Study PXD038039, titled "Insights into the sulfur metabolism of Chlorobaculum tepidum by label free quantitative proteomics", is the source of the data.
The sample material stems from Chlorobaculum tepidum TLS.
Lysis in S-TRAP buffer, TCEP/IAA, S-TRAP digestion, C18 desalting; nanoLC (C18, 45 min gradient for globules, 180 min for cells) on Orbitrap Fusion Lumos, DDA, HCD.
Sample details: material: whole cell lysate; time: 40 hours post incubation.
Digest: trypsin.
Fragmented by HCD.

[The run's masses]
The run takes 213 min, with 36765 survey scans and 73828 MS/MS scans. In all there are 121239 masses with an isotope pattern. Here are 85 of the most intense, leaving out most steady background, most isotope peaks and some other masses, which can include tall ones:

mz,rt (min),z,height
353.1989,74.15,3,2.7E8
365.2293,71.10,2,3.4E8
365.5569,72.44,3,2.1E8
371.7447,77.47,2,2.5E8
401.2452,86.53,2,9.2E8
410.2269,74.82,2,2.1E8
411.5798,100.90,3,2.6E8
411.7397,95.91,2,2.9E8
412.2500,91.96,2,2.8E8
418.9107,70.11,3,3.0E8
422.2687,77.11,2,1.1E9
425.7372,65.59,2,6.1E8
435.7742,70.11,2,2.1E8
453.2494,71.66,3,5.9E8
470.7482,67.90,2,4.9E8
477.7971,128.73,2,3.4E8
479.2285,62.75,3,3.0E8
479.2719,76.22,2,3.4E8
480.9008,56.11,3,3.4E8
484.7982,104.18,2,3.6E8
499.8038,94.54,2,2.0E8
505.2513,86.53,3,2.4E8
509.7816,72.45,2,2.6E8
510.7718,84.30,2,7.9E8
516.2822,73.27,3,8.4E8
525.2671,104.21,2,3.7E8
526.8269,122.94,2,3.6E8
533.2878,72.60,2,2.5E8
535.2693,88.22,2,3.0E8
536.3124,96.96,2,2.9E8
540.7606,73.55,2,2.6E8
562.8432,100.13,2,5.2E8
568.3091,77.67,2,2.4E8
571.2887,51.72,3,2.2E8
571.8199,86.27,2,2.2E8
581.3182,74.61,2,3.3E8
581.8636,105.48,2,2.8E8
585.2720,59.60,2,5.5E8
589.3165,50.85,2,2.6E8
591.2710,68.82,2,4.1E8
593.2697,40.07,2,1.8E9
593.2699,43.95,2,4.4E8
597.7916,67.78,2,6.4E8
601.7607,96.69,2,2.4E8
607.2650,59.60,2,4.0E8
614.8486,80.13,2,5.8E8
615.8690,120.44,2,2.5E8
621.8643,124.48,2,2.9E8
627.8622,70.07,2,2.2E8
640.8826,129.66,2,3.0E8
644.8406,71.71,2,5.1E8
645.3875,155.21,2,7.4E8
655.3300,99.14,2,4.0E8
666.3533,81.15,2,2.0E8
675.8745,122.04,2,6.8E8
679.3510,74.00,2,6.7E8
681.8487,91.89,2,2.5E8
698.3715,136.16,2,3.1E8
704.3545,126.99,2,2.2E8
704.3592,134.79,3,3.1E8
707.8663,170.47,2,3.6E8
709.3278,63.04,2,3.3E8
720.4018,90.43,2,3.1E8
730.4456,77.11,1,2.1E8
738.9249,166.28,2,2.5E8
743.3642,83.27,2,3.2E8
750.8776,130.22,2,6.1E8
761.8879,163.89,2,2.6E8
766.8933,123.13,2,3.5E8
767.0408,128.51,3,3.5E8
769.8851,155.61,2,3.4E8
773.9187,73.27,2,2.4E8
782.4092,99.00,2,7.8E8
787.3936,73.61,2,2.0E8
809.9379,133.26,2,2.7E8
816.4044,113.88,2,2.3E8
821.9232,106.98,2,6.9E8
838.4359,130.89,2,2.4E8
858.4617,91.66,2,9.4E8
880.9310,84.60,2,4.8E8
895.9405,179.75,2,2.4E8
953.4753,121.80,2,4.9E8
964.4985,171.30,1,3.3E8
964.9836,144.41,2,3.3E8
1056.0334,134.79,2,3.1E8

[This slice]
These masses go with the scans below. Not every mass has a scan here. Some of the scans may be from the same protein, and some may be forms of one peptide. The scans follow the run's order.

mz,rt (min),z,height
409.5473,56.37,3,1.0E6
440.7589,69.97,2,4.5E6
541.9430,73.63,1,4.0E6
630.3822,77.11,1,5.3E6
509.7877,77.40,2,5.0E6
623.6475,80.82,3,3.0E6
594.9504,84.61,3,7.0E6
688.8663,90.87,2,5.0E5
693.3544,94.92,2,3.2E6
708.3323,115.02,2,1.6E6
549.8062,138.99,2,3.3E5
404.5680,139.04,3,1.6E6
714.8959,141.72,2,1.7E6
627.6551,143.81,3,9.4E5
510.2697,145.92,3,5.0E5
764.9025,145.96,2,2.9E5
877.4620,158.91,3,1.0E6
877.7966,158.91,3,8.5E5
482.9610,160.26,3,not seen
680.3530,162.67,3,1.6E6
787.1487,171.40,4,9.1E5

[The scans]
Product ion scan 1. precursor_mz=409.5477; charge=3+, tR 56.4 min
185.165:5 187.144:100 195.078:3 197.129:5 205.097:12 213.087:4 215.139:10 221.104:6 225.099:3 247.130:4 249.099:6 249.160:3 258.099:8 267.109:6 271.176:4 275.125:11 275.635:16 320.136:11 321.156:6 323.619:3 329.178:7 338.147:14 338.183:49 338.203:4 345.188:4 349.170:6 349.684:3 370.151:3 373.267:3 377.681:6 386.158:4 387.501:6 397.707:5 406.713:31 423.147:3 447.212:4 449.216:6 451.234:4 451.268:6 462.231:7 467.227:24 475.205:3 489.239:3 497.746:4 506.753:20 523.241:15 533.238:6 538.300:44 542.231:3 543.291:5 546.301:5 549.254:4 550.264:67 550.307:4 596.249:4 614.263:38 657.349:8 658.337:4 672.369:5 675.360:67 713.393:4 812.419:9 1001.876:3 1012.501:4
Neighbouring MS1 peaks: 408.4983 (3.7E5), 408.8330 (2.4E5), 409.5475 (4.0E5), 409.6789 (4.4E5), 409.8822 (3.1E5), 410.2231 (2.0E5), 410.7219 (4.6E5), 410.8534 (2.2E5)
Assignments: 451.268 is y3 +YIR; 538.300 is y4 +S; 675.360 is y5 +H; 338.183 is y5++; 812.419 is y6 +H; 406.713 is y6++; 1012.501 is y8 +AE; 506.753 is y8++; 215.139 is b2 +TL; 271.176 is y2-NH3; 657.349 is y5-H2O; 658.337 is y5-NH3; 329.178 is y5-H2O++; 397.707 is y6-H2O++; 462.231 is y7-H2O++; 497.746 is y8-H2O++; 197.129 is b2-H2O; 187.144 is a2; 225.099 is int HS; 247.130 is int HH-CO; 249.099 is int EH-H2O; 267.109 is int EH; 275.125 is int HH; 320.136 is int AEH-H2O; 338.147 is int AEH; 451.234 is int LAEH; 475.205 is int AEHH
Peptide candidates:
1. TLAEHHSYIR, firm, 99%
From: Aminoglycoside phosphotransferase domain-containing protein (CT0831, Q8KE59)

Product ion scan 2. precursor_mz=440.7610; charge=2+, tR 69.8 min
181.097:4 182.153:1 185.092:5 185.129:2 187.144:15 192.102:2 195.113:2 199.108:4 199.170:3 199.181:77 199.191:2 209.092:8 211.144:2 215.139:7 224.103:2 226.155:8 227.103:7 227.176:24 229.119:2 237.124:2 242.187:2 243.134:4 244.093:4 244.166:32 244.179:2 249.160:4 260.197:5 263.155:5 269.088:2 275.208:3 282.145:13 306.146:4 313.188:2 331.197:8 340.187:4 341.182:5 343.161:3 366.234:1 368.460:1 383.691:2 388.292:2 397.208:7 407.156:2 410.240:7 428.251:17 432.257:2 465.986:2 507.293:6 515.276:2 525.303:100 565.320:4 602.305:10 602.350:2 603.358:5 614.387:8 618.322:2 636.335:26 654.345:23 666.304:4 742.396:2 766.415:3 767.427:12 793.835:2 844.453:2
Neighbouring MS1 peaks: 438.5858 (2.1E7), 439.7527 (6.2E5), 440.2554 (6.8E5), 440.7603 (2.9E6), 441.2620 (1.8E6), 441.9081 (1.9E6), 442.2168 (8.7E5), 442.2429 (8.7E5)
Assignments: 244.166 is y2 +PK; 331.197 is y3 +S; 428.251 is y4 +P; 525.303 is y5 +P; 263.155 is y5++; 654.345 is y6 +E; 767.427 is y7 +L; 227.176 is b2 +LL; 226.155 is y2-H2O; 313.188 is y3-H2O; 410.240 is y4-H2O; 507.293 is y5-H2O; 636.335 is y6-H2O; 199.181 is a2; 185.092 is int PS; 195.113 is int PP; 199.108 is int EP-CO; 209.092 is int EP-H2O; 215.139 is int LE-CO; 227.103 is int EP; 243.134 is int LE; 282.145 is int PPS; 340.187 is int LEP
Peptide candidates:
1. LLEPPSPK, firm, 99%
From: Glycosyl transferase (CT0219, Q8KFV2)

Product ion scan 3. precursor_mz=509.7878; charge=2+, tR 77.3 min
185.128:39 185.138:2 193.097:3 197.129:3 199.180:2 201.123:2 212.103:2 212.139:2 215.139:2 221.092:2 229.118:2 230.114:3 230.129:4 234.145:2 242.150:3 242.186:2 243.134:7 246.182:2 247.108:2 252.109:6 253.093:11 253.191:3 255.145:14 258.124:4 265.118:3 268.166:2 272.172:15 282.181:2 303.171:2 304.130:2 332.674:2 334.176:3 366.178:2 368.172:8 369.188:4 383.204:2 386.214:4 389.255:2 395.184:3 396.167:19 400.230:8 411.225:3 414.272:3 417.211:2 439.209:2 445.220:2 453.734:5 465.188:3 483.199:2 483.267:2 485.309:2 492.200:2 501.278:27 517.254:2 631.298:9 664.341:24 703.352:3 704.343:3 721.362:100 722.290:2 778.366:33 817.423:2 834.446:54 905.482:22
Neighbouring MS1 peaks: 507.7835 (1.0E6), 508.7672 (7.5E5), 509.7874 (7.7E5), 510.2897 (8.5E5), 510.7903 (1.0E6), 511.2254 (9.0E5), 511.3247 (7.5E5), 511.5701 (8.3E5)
Assignments: 272.172 is y2 +PR; 400.230 is y3 +Q; 501.278 is y4 +T; 664.341 is y5 +Y; 332.674 is y5++; 721.362 is y6 +G; 834.446 is y7 +L; 905.482 is y8 +A; 185.128 is b2 +LA; 255.145 is y2-NH3; 383.204 is y3-NH3; 483.267 is y4-H2O; 703.352 is y6-H2O; 704.343 is y6-NH3; 817.423 is y7-NH3; 193.097 is int GY-CO; 212.103 is int TQ-H2O; 221.092 is int GY; 230.114 is int TQ; 242.150 is int ALG; 247.108 is int YT-H2O; 265.118 is int YT; 334.176 is int LGY
Peptide candidates:
1. LALGYTQPR, firm, 99%
From: Aminoglycoside phosphotransferase domain-containing protein (CT0831, Q8KE59)

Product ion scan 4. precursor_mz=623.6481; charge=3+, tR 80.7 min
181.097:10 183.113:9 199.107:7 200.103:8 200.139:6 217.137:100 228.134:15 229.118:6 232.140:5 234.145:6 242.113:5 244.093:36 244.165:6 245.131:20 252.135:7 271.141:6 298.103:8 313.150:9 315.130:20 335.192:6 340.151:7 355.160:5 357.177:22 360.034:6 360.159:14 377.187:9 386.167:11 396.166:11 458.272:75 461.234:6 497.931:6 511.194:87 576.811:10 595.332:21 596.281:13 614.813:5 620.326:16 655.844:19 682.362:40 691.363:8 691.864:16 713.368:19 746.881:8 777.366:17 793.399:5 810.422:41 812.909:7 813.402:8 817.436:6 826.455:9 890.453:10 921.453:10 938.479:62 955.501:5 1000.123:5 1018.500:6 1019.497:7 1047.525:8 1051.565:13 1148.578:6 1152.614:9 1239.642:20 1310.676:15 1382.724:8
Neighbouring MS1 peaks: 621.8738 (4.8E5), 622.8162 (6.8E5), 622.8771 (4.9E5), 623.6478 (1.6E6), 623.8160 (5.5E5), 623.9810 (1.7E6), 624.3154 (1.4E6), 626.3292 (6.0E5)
Assignments: 458.272 is y4; 595.332 is y5 +H; 682.362 is y6 +S; 810.422 is y7 +Q; 938.479 is y8 +Q; 1051.565 is y9 +I; 1152.614 is y10 +T; 576.811 is y10++; 1239.642 is y11 +S; 620.326 is y11++; 1310.676 is y12 +A; 655.844 is y12++; 691.363 is y13++ +A; 812.909 is y15++ +DQ; 245.131 is b2 +ML; 360.159 is b3 +D; 793.399 is y7-NH3; 921.453 is y8-NH3; 461.234 is y8-NH3++; 746.881 is y14-NH3++; 217.137 is a2; 200.103 is int QA; 229.118 is int LD; 244.093 is int DQ; 271.141 is int QAA; 315.130 is int DQA; 357.177 is int LDQ; 386.167 is int DQAA
Peptide candidates:
1. MLDQAASTIQQSHPSVR, firm, 99%
From: Glycosyl transferase (CT0219, Q8KFV2)

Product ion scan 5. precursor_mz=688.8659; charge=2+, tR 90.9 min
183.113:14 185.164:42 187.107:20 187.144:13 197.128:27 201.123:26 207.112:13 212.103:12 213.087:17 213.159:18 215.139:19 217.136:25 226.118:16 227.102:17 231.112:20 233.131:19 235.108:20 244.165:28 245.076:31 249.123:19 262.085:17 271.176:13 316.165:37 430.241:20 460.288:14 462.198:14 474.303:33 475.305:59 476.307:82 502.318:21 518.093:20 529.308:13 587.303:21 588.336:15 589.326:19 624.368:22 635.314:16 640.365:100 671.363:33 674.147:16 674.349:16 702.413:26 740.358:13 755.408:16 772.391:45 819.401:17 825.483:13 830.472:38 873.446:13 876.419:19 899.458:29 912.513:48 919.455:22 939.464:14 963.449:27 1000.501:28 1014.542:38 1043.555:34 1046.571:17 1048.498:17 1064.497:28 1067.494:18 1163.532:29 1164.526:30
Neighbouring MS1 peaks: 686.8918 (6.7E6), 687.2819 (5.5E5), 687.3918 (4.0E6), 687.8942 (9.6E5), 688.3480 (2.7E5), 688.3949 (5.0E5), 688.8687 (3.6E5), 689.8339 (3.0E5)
Assignments: 640.365 is y6; 825.483 is y8 +GK; 912.513 is y9 +S; 1043.555 is y10 +M; 235.108 is b2 +FS; 316.165 is b3-H2O; 207.112 is a2
Peptide candidates:
1. FSVMSGKPPEGLK, good, 90%
From: Glycosyl transferase (CT0219, Q8KFV2)
Probably mixed in: VTLTSGPLSEAM[Oxidation]R/2 at m/z 689.36, with 201.123 is b2; 819.401 is y7; 876.419 is y8; 963.449 is y9; 1064.497 is y10

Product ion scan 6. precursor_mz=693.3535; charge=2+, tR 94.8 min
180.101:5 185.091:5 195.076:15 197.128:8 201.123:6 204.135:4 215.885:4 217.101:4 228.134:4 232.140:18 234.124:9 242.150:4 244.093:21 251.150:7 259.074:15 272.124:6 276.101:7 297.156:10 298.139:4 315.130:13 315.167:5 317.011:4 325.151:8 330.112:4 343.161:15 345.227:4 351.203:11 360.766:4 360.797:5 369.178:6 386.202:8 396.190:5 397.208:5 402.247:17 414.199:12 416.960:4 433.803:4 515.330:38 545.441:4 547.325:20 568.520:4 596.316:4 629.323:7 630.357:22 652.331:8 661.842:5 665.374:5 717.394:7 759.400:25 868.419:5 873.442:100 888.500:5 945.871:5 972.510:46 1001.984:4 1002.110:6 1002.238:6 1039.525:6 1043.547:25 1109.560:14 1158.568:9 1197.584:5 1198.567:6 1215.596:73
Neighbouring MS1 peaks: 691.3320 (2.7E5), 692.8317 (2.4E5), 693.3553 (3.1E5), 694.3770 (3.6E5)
Assignments: 232.140 is y2 +GR; 345.227 is y3 +I; 402.247 is y4 +G; 515.330 is y5 +L; 630.357 is y6 +D; 759.400 is y7 +E; 873.442 is y8 +N; 972.510 is y9 +V; 1043.547 is y10 +A; 1158.568 is y11 +D; 1215.596 is y12 +G; 228.134 is b3 +AVG; 343.161 is b4 +D; 414.199 is b5 +A; 1197.584 is y12-H2O; 1198.567 is y12-NH3; 325.151 is b4-H2O; 396.190 is b5-H2O; 315.167 is a4; 386.202 is a5; 244.093 is int NE; 272.124 is int VGD
Peptide candidates:
1. AVGDAVNEDLGIGR, firm, 99%
From: Uncharacterized protein (CT1739, Q8KBP6)

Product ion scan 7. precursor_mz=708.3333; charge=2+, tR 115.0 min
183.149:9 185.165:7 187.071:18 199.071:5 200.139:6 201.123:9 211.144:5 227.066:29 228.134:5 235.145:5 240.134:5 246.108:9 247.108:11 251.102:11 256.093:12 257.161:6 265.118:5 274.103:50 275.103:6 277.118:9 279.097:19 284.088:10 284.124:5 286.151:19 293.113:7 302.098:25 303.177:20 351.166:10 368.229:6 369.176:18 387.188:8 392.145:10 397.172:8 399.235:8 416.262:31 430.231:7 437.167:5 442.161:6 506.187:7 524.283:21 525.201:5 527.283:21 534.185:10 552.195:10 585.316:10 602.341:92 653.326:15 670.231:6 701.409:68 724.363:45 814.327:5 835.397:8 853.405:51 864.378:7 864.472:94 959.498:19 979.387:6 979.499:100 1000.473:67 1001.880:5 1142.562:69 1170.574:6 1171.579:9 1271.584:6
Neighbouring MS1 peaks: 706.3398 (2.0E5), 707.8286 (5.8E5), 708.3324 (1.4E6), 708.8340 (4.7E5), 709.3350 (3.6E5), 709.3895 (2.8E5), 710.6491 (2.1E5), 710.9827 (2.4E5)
Assignments: 303.177 is y2 +QR; 416.262 is y3 +L; 602.341 is y4 +W; 701.409 is y5 +V; 864.472 is y6 +Y; 979.499 is y7 +D; 1142.562 is y8 +Y; 274.103 is b3 +SGE; 437.167 is b4 +Y; 552.195 is b5 +D; 814.327 is b7 +YV; 286.151 is y2-NH3; 399.235 is y3-NH3; 585.316 is y4-NH3; 256.093 is b3-H2O; 534.185 is b5-H2O; 246.108 is a3; 187.071 is int GE; 251.102 is int YD-CO; 265.118 is int EY-CO; 275.103 is int EY-H2O; 279.097 is int YD; 293.113 is int EY; 442.161 is int YDY
Peptide candidates:
1. SGEYDYVWLQR, firm, 99%
From: Glycosyl transferase (CT0219, Q8KFV2)
Probably mixed in: EDGLFEAESYVR/2 at m/z 707.83, with 302.098 is b3; 524.283 is y4; 653.326 is y5; 724.363 is y6; 853.405 is y7; 1000.473 is y8; 1170.574 is y10

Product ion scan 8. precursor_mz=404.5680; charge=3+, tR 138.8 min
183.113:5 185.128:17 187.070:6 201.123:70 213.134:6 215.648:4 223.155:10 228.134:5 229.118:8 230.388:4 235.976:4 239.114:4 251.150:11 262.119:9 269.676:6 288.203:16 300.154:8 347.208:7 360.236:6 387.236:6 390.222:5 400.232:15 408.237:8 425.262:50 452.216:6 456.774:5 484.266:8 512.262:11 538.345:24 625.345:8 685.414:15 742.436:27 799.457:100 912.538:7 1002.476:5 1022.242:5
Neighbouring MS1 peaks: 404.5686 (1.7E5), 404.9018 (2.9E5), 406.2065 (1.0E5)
Assignments: 288.203 is y2 +IR; 425.262 is y3 +H; 213.134 is y3++; 538.345 is y4 +I; 269.676 is y4++; 685.414 is y5 +F; 742.436 is y6 +G; 799.457 is y7 +G; 400.232 is y7++; 912.538 is y8 +L; 456.774 is y8++; 185.128 is b2 +LA; 300.154 is b3 +D; 408.237 is y3-NH3; 187.070 is int AD; 201.123 is int DL-CO; 223.155 is int IH-CO; 228.134 is int LGG; 229.118 is int DL; 251.150 is int IH; 262.119 is int GGF
Peptide candidates:
1. LADLGGFIHIR, firm, 99%
From: Aminoglycoside phosphotransferase domain-containing protein (CT0831, Q8KE59)

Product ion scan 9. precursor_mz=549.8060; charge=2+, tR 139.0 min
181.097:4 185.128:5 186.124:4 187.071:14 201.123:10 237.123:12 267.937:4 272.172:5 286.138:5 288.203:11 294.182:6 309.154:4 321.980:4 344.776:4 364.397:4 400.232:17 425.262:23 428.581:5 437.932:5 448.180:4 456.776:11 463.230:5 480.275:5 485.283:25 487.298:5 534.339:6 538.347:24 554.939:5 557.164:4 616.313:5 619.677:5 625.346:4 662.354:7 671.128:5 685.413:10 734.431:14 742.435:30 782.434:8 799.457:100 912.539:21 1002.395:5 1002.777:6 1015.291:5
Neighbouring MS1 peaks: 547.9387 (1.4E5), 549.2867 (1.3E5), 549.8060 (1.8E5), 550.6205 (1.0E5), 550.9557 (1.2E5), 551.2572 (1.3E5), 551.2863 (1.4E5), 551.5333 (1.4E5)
Against scan 8, the neutral mass is about 113.08 Da lighter. Recurring here: scan 8's y3, y4, y5, y6, y7, y7++, y8 and y8++. Moved by the same mass: that scan's b3 to 187.071 (b2 here).
Assignments: 288.203 is y2 +IR; 425.262 is y3 +H; 538.347 is y4 +I; 685.413 is y5 +F; 742.435 is y6 +G; 799.457 is y7 +G; 400.232 is y7++; 912.539 is y8 +L; 456.776 is y8++; 187.071 is b2 +AD; 782.434 is y7-NH3; 286.138 is int DLG
Peptide candidates:
1. ADLGGFIHIR, firm, 99%
From: Aminoglycoside phosphotransferase domain-containing protein (CT0831, Q8KE59)

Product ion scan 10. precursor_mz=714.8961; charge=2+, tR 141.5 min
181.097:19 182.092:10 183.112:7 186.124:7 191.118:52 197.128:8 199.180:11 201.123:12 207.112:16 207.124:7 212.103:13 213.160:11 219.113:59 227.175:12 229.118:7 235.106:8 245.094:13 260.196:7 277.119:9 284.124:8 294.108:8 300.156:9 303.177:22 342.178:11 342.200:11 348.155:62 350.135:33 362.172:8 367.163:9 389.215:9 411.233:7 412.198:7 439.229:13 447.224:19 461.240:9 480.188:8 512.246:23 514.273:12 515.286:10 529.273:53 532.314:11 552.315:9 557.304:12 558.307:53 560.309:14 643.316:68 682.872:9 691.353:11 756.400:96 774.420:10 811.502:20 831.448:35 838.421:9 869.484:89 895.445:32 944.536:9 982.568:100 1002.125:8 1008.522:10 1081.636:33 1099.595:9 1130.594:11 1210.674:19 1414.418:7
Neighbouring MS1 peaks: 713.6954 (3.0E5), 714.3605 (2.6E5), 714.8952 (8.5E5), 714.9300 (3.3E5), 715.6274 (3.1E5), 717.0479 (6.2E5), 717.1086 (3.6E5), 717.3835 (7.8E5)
Assignments: 303.177 is y2 +QR; 529.273 is y4 +PE; 643.316 is y5 +N; 756.400 is y6 +L; 869.484 is y7 +I; 982.568 is y8 +L; 1081.636 is y9 +V; 1210.674 is y10 +E; 219.113 is b2 +AF; 348.155 is b3 +E; 447.224 is b4 +V; 560.309 is b5 +L; 512.246 is y4-NH3; 532.314 is y9-H2O++; 191.118 is a2; 199.180 is int LI-CO; 201.123 is int EV-CO; 212.103 is int NP; 213.160 is int VL; 227.175 is int LI; 229.118 is int EV; 277.119 is int FE; 342.200 is int EVL
Peptide candidates:
1. AFEVLILNPEQR, firm, 99%
From: Glycosyl transferase (CT0219, Q8KFV2)

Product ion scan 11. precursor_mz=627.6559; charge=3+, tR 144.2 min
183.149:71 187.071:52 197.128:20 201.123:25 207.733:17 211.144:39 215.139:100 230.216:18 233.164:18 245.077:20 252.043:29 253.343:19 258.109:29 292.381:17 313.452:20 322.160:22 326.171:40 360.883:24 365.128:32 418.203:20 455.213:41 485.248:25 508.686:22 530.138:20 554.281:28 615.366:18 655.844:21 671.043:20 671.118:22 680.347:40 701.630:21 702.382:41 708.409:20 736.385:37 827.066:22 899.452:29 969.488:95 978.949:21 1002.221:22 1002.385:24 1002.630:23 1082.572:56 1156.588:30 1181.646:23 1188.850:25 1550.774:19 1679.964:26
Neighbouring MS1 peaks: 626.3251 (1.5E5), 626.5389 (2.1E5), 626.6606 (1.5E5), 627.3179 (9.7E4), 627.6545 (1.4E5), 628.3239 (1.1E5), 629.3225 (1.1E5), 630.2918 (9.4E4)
Assignments: 680.347 is y6; 969.488 is y9 +AAF; 485.248 is y9++; 1082.572 is y10 +I; 1181.646 is y11 +V; 655.844 is y12++ +E; 215.139 is a2; 258.109 is int GEA
Peptide candidates:
1. EIGEAAEVIAAFHAEAPR, good, 90%
From: Aminoglycoside phosphotransferase domain-containing protein (CT0831, Q8KE59)

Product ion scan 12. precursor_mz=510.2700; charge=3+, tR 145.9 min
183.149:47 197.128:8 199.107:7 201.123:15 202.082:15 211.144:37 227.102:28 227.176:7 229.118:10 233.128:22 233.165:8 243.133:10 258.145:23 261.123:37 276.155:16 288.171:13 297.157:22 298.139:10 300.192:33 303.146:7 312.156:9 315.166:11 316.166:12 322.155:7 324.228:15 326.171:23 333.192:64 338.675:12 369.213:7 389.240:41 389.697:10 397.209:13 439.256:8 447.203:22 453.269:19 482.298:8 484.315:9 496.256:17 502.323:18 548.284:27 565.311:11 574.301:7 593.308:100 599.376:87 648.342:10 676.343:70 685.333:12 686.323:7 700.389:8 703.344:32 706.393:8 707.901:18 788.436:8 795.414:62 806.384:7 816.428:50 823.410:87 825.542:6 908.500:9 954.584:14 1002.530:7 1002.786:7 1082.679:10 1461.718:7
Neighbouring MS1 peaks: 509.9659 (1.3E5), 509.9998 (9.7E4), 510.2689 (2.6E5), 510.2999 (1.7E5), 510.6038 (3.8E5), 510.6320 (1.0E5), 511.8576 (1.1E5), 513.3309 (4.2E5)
Assignments: 333.192 is y2 +WK; 496.256 is y3 +Y; 593.308 is y4 +P; 297.157 is y4++; 706.393 is y5 +L; 548.284 is b4; 676.343 is b5 +Q; 338.675 is b5++; 823.410 is b6 +F; 316.166 is y2-NH3; 303.146 is b2-NH3; 806.384 is b6-NH3; 648.342 is a5; 795.414 is a6; 447.203 is int PYW
Peptide candidates:
1. YRVEQFLPYWK, firm, 99%
From: Glycosyl transferase (CT0219, Q8KFV2)
Probably mixed in: ISNMKELLPILEK/3 at m/z 509.97, with 201.123 is b2; 276.155 is y2; 315.166 is b3; 389.240 is y3; 502.323 is y4; 574.301 is b5; 599.376 is y5; 703.344 is b6; 816.428 is b7; 825.542 is y7; 954.584 is y8; 1082.679 is y9

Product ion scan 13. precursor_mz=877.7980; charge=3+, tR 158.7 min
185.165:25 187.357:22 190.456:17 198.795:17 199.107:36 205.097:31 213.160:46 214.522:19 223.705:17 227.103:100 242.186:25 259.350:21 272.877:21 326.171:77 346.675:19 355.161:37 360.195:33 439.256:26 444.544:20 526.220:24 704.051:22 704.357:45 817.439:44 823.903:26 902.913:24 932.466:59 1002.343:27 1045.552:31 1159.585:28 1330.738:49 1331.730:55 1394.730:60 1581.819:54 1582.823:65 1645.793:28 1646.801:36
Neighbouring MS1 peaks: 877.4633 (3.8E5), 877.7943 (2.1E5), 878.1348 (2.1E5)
Assignments: 704.357 is y6; 817.439 is y7 +L; 932.466 is y8 +D; 1045.552 is y9 +L; 1159.585 is y10 +N; 1645.793 is y14; 205.097 is b2 +FG; 326.171 is int PEV; 439.256 is int PEVI; 1646.801 is y14 M+1
Peptide candidates:
1. FGTPEVILKPM[Oxidation]LENLDLTEEVAR at M+1, good, 85%
From: Aminoglycoside phosphotransferase domain-containing protein (CT0831, Q8KE59)

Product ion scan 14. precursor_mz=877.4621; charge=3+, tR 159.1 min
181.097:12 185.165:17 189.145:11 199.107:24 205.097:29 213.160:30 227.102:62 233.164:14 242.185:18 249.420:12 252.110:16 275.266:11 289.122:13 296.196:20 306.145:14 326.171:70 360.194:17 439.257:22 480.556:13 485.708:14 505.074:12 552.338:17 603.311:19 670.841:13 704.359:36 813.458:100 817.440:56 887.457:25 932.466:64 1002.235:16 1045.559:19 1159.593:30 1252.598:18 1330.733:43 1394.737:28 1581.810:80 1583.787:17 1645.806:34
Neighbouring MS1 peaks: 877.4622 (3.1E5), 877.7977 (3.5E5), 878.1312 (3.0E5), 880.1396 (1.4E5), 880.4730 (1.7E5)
Assignments: 603.311 is y5; 704.359 is y6 +T; 817.440 is y7 +L; 932.466 is y8 +D; 1045.559 is y9 +L; 1159.593 is y10 +N; 1645.806 is y14; 887.457 is y15++ +K; 205.097 is b2 +FG; 306.145 is b3 +T; 1581.810 is y14-CH4SO; 326.171 is int PEV; 439.257 is int PEVI; 552.338 is int PEVIL
Peptide candidates:
1. FGTPEVILKPM[Oxidation]LENLDLTEEVAR, good, 90%
From: Aminoglycoside phosphotransferase domain-containing protein (CT0831, Q8KE59)

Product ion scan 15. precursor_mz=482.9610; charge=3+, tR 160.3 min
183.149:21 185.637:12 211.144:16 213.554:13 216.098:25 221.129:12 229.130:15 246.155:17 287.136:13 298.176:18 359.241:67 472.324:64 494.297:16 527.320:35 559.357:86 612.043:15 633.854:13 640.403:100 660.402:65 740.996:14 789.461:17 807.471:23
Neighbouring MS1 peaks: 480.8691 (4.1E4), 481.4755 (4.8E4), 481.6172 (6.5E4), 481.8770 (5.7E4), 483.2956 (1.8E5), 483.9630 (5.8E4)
Assignments: 246.155 is y2 +AR; 359.241 is y3 +I; 472.324 is y4 +I; 559.357 is y5 +S; 660.402 is y6 +T; 807.471 is y7 +F; 527.320 is b5; 640.403 is b6 +I; 229.130 is y2-NH3; 789.461 is y7-H2O; 183.149 is int PL-CO; 211.144 is int PL; 298.176 is int PLS
Peptide candidates:
1. KPLSTIFTSIIAR, firm, 99%
From: Glycosyl transferase (CT0219, Q8KFV2)

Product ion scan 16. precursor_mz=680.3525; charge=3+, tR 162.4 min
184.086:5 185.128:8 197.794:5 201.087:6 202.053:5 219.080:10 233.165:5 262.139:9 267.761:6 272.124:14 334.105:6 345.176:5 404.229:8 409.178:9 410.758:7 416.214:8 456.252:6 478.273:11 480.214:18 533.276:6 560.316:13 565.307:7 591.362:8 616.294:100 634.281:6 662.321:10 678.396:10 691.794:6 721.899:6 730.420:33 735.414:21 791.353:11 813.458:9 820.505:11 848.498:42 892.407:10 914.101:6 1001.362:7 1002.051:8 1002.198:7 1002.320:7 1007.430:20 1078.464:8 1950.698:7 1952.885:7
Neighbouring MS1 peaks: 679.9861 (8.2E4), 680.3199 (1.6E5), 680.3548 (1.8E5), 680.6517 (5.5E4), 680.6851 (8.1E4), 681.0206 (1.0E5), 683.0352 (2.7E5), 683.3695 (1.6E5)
Assignments: 404.229 is y3 +WAK; 533.276 is y4 +E; 662.321 is y5 +E; 791.353 is y6 +E; 892.407 is y7 +T; 1007.430 is y8 +D; 1078.464 is y9 +A; 478.273 is b5; 591.362 is b6 +I; 678.396 is b7 +S; 735.414 is b8 +G; 848.498 is b9 +I; 820.505 is a9
Peptide candidates:
1. AVIHGISGILADTEEEWAK, firm, 99%
From: Glycosyl transferase (CT0219, Q8KFV2)

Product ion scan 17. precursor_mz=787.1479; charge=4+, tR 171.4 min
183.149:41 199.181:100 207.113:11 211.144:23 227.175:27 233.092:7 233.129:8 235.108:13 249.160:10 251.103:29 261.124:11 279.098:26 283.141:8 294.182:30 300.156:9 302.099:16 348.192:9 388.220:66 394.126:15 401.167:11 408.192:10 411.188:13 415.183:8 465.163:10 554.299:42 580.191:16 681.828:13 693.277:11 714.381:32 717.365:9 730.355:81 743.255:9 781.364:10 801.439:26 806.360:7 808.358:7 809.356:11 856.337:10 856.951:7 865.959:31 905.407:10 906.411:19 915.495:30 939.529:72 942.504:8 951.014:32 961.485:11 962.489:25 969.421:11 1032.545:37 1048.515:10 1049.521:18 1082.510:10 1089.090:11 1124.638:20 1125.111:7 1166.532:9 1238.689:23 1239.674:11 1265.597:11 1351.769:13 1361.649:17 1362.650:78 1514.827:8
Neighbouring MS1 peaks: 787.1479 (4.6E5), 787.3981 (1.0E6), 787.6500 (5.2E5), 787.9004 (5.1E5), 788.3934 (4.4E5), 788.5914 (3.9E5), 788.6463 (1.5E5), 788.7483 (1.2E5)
Assignments: 388.220 is y4; 714.381 is y7 +PTQ; 939.529 is y9 +PK; 1124.638 is y11 +GK; 1238.689 is y12 +N; 1351.769 is y13 +L; 1514.827 is y14 +Y; 801.439 is y15++ +S; 865.959 is y16++ +E; 915.495 is y17++ +V; 951.014 is y18++ +A; 1032.545 is y19++ +Y; 1089.090 is y20++ +L; 227.175 is b2 +LI; 969.421 is b8; 1082.510 is b9 +L; 856.951 is y16-H2O++; 942.504 is y18-NH3++; 199.181 is a2; 207.113 is int YA-CO; 233.092 is int SY-H2O; 235.108 is int YA; 251.103 is int SY; 279.098 is int YD; 283.141 is int QPG; 300.156 is int DAL; 302.099 is int DDA; 348.192 is int ALY; 394.126 is int DYD; 415.183 is int DDAL; 465.163 is int YDDA
Peptide candidates:
1. LIYDYDDALYAVESYLNGKPKPTQPGSK, firm, 99%
From: Glycosyl transferase (CT0219, Q8KFV2)

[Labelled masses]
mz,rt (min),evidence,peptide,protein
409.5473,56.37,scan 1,TLAEHHSYIR,Aminoglycoside phosphotransferase domain-containing protein (Q8KE59)
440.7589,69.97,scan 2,LLEPPSPK,Glycosyl transferase (Q8KFV2)
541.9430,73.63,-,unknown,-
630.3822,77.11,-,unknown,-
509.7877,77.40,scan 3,LALGYTQPR,Aminoglycoside phosphotransferase domain-containing protein (Q8KE59)
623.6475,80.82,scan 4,MLDQAASTIQQSHPSVR,Glycosyl transferase (Q8KFV2)
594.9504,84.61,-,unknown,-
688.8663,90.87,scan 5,FSVMSGKPPEGLK,Glycosyl transferase (Q8KFV2)
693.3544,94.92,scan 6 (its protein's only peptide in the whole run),AVGDAVNEDLGIGR,Uncharacterized protein (Q8KBP6) (rests on one peptide)
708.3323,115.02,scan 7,SGEYDYVWLQR,Glycosyl transferase (Q8KFV2)
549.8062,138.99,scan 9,ADLGGFIHIR,Aminoglycoside phosphotransferase domain-containing protein (Q8KE59)
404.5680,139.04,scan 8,LADLGGFIHIR,Aminoglycoside phosphotransferase domain-containing protein (Q8KE59)
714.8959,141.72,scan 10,AFEVLILNPEQR,Glycosyl transferase (Q8KFV2)
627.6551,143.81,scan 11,EIGEAAEVIAAFHAEAPR,Aminoglycoside phosphotransferase domain-containing protein (Q8KE59)
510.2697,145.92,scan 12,YRVEQFLPYWK,Glycosyl transferase (Q8KFV2)
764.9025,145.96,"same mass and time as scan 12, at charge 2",YRVEQFLPYWK,Glycosyl transferase (Q8KFV2)
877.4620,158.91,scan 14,FGTPEVILKPM[Oxidation]LENLDLTEEVAR,Aminoglycoside phosphotransferase domain-containing protein (Q8KE59)
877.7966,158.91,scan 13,FGTPEVILKPM[Oxidation]LENLDLTEEVAR at M+1,Aminoglycoside phosphotransferase domain-containing protein (Q8KE59)
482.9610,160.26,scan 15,KPLSTIFTSIIAR,Glycosyl transferase (Q8KFV2)
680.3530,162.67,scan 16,AVIHGISGILADTEEEWAK,Glycosyl transferase (Q8KFV2)
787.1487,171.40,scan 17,LIYDYDDALYAVESYLNGKPKPTQPGSK,Glycosyl transferase (Q8KFV2)

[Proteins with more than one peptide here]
- Scans 1, 3, 8, 9, 11, 13 and 14: 6 peptides of Aminoglycoside phosphotransferase domain-containing protein (CT0831, Q8KE59). These scans cover residues 128-145, 152-174, 316-334 and 356-366 of its 515 residues.
- Scans 2, 4, 5, 7, 10, 12, 15, 16 and 17: 9 peptides of Glycosyl transferase (CT0219, Q8KFV2). These scans cover residues 28-38, 64-87, 91-118, 163-170, 192-221 and 283-313 of its 354 residues.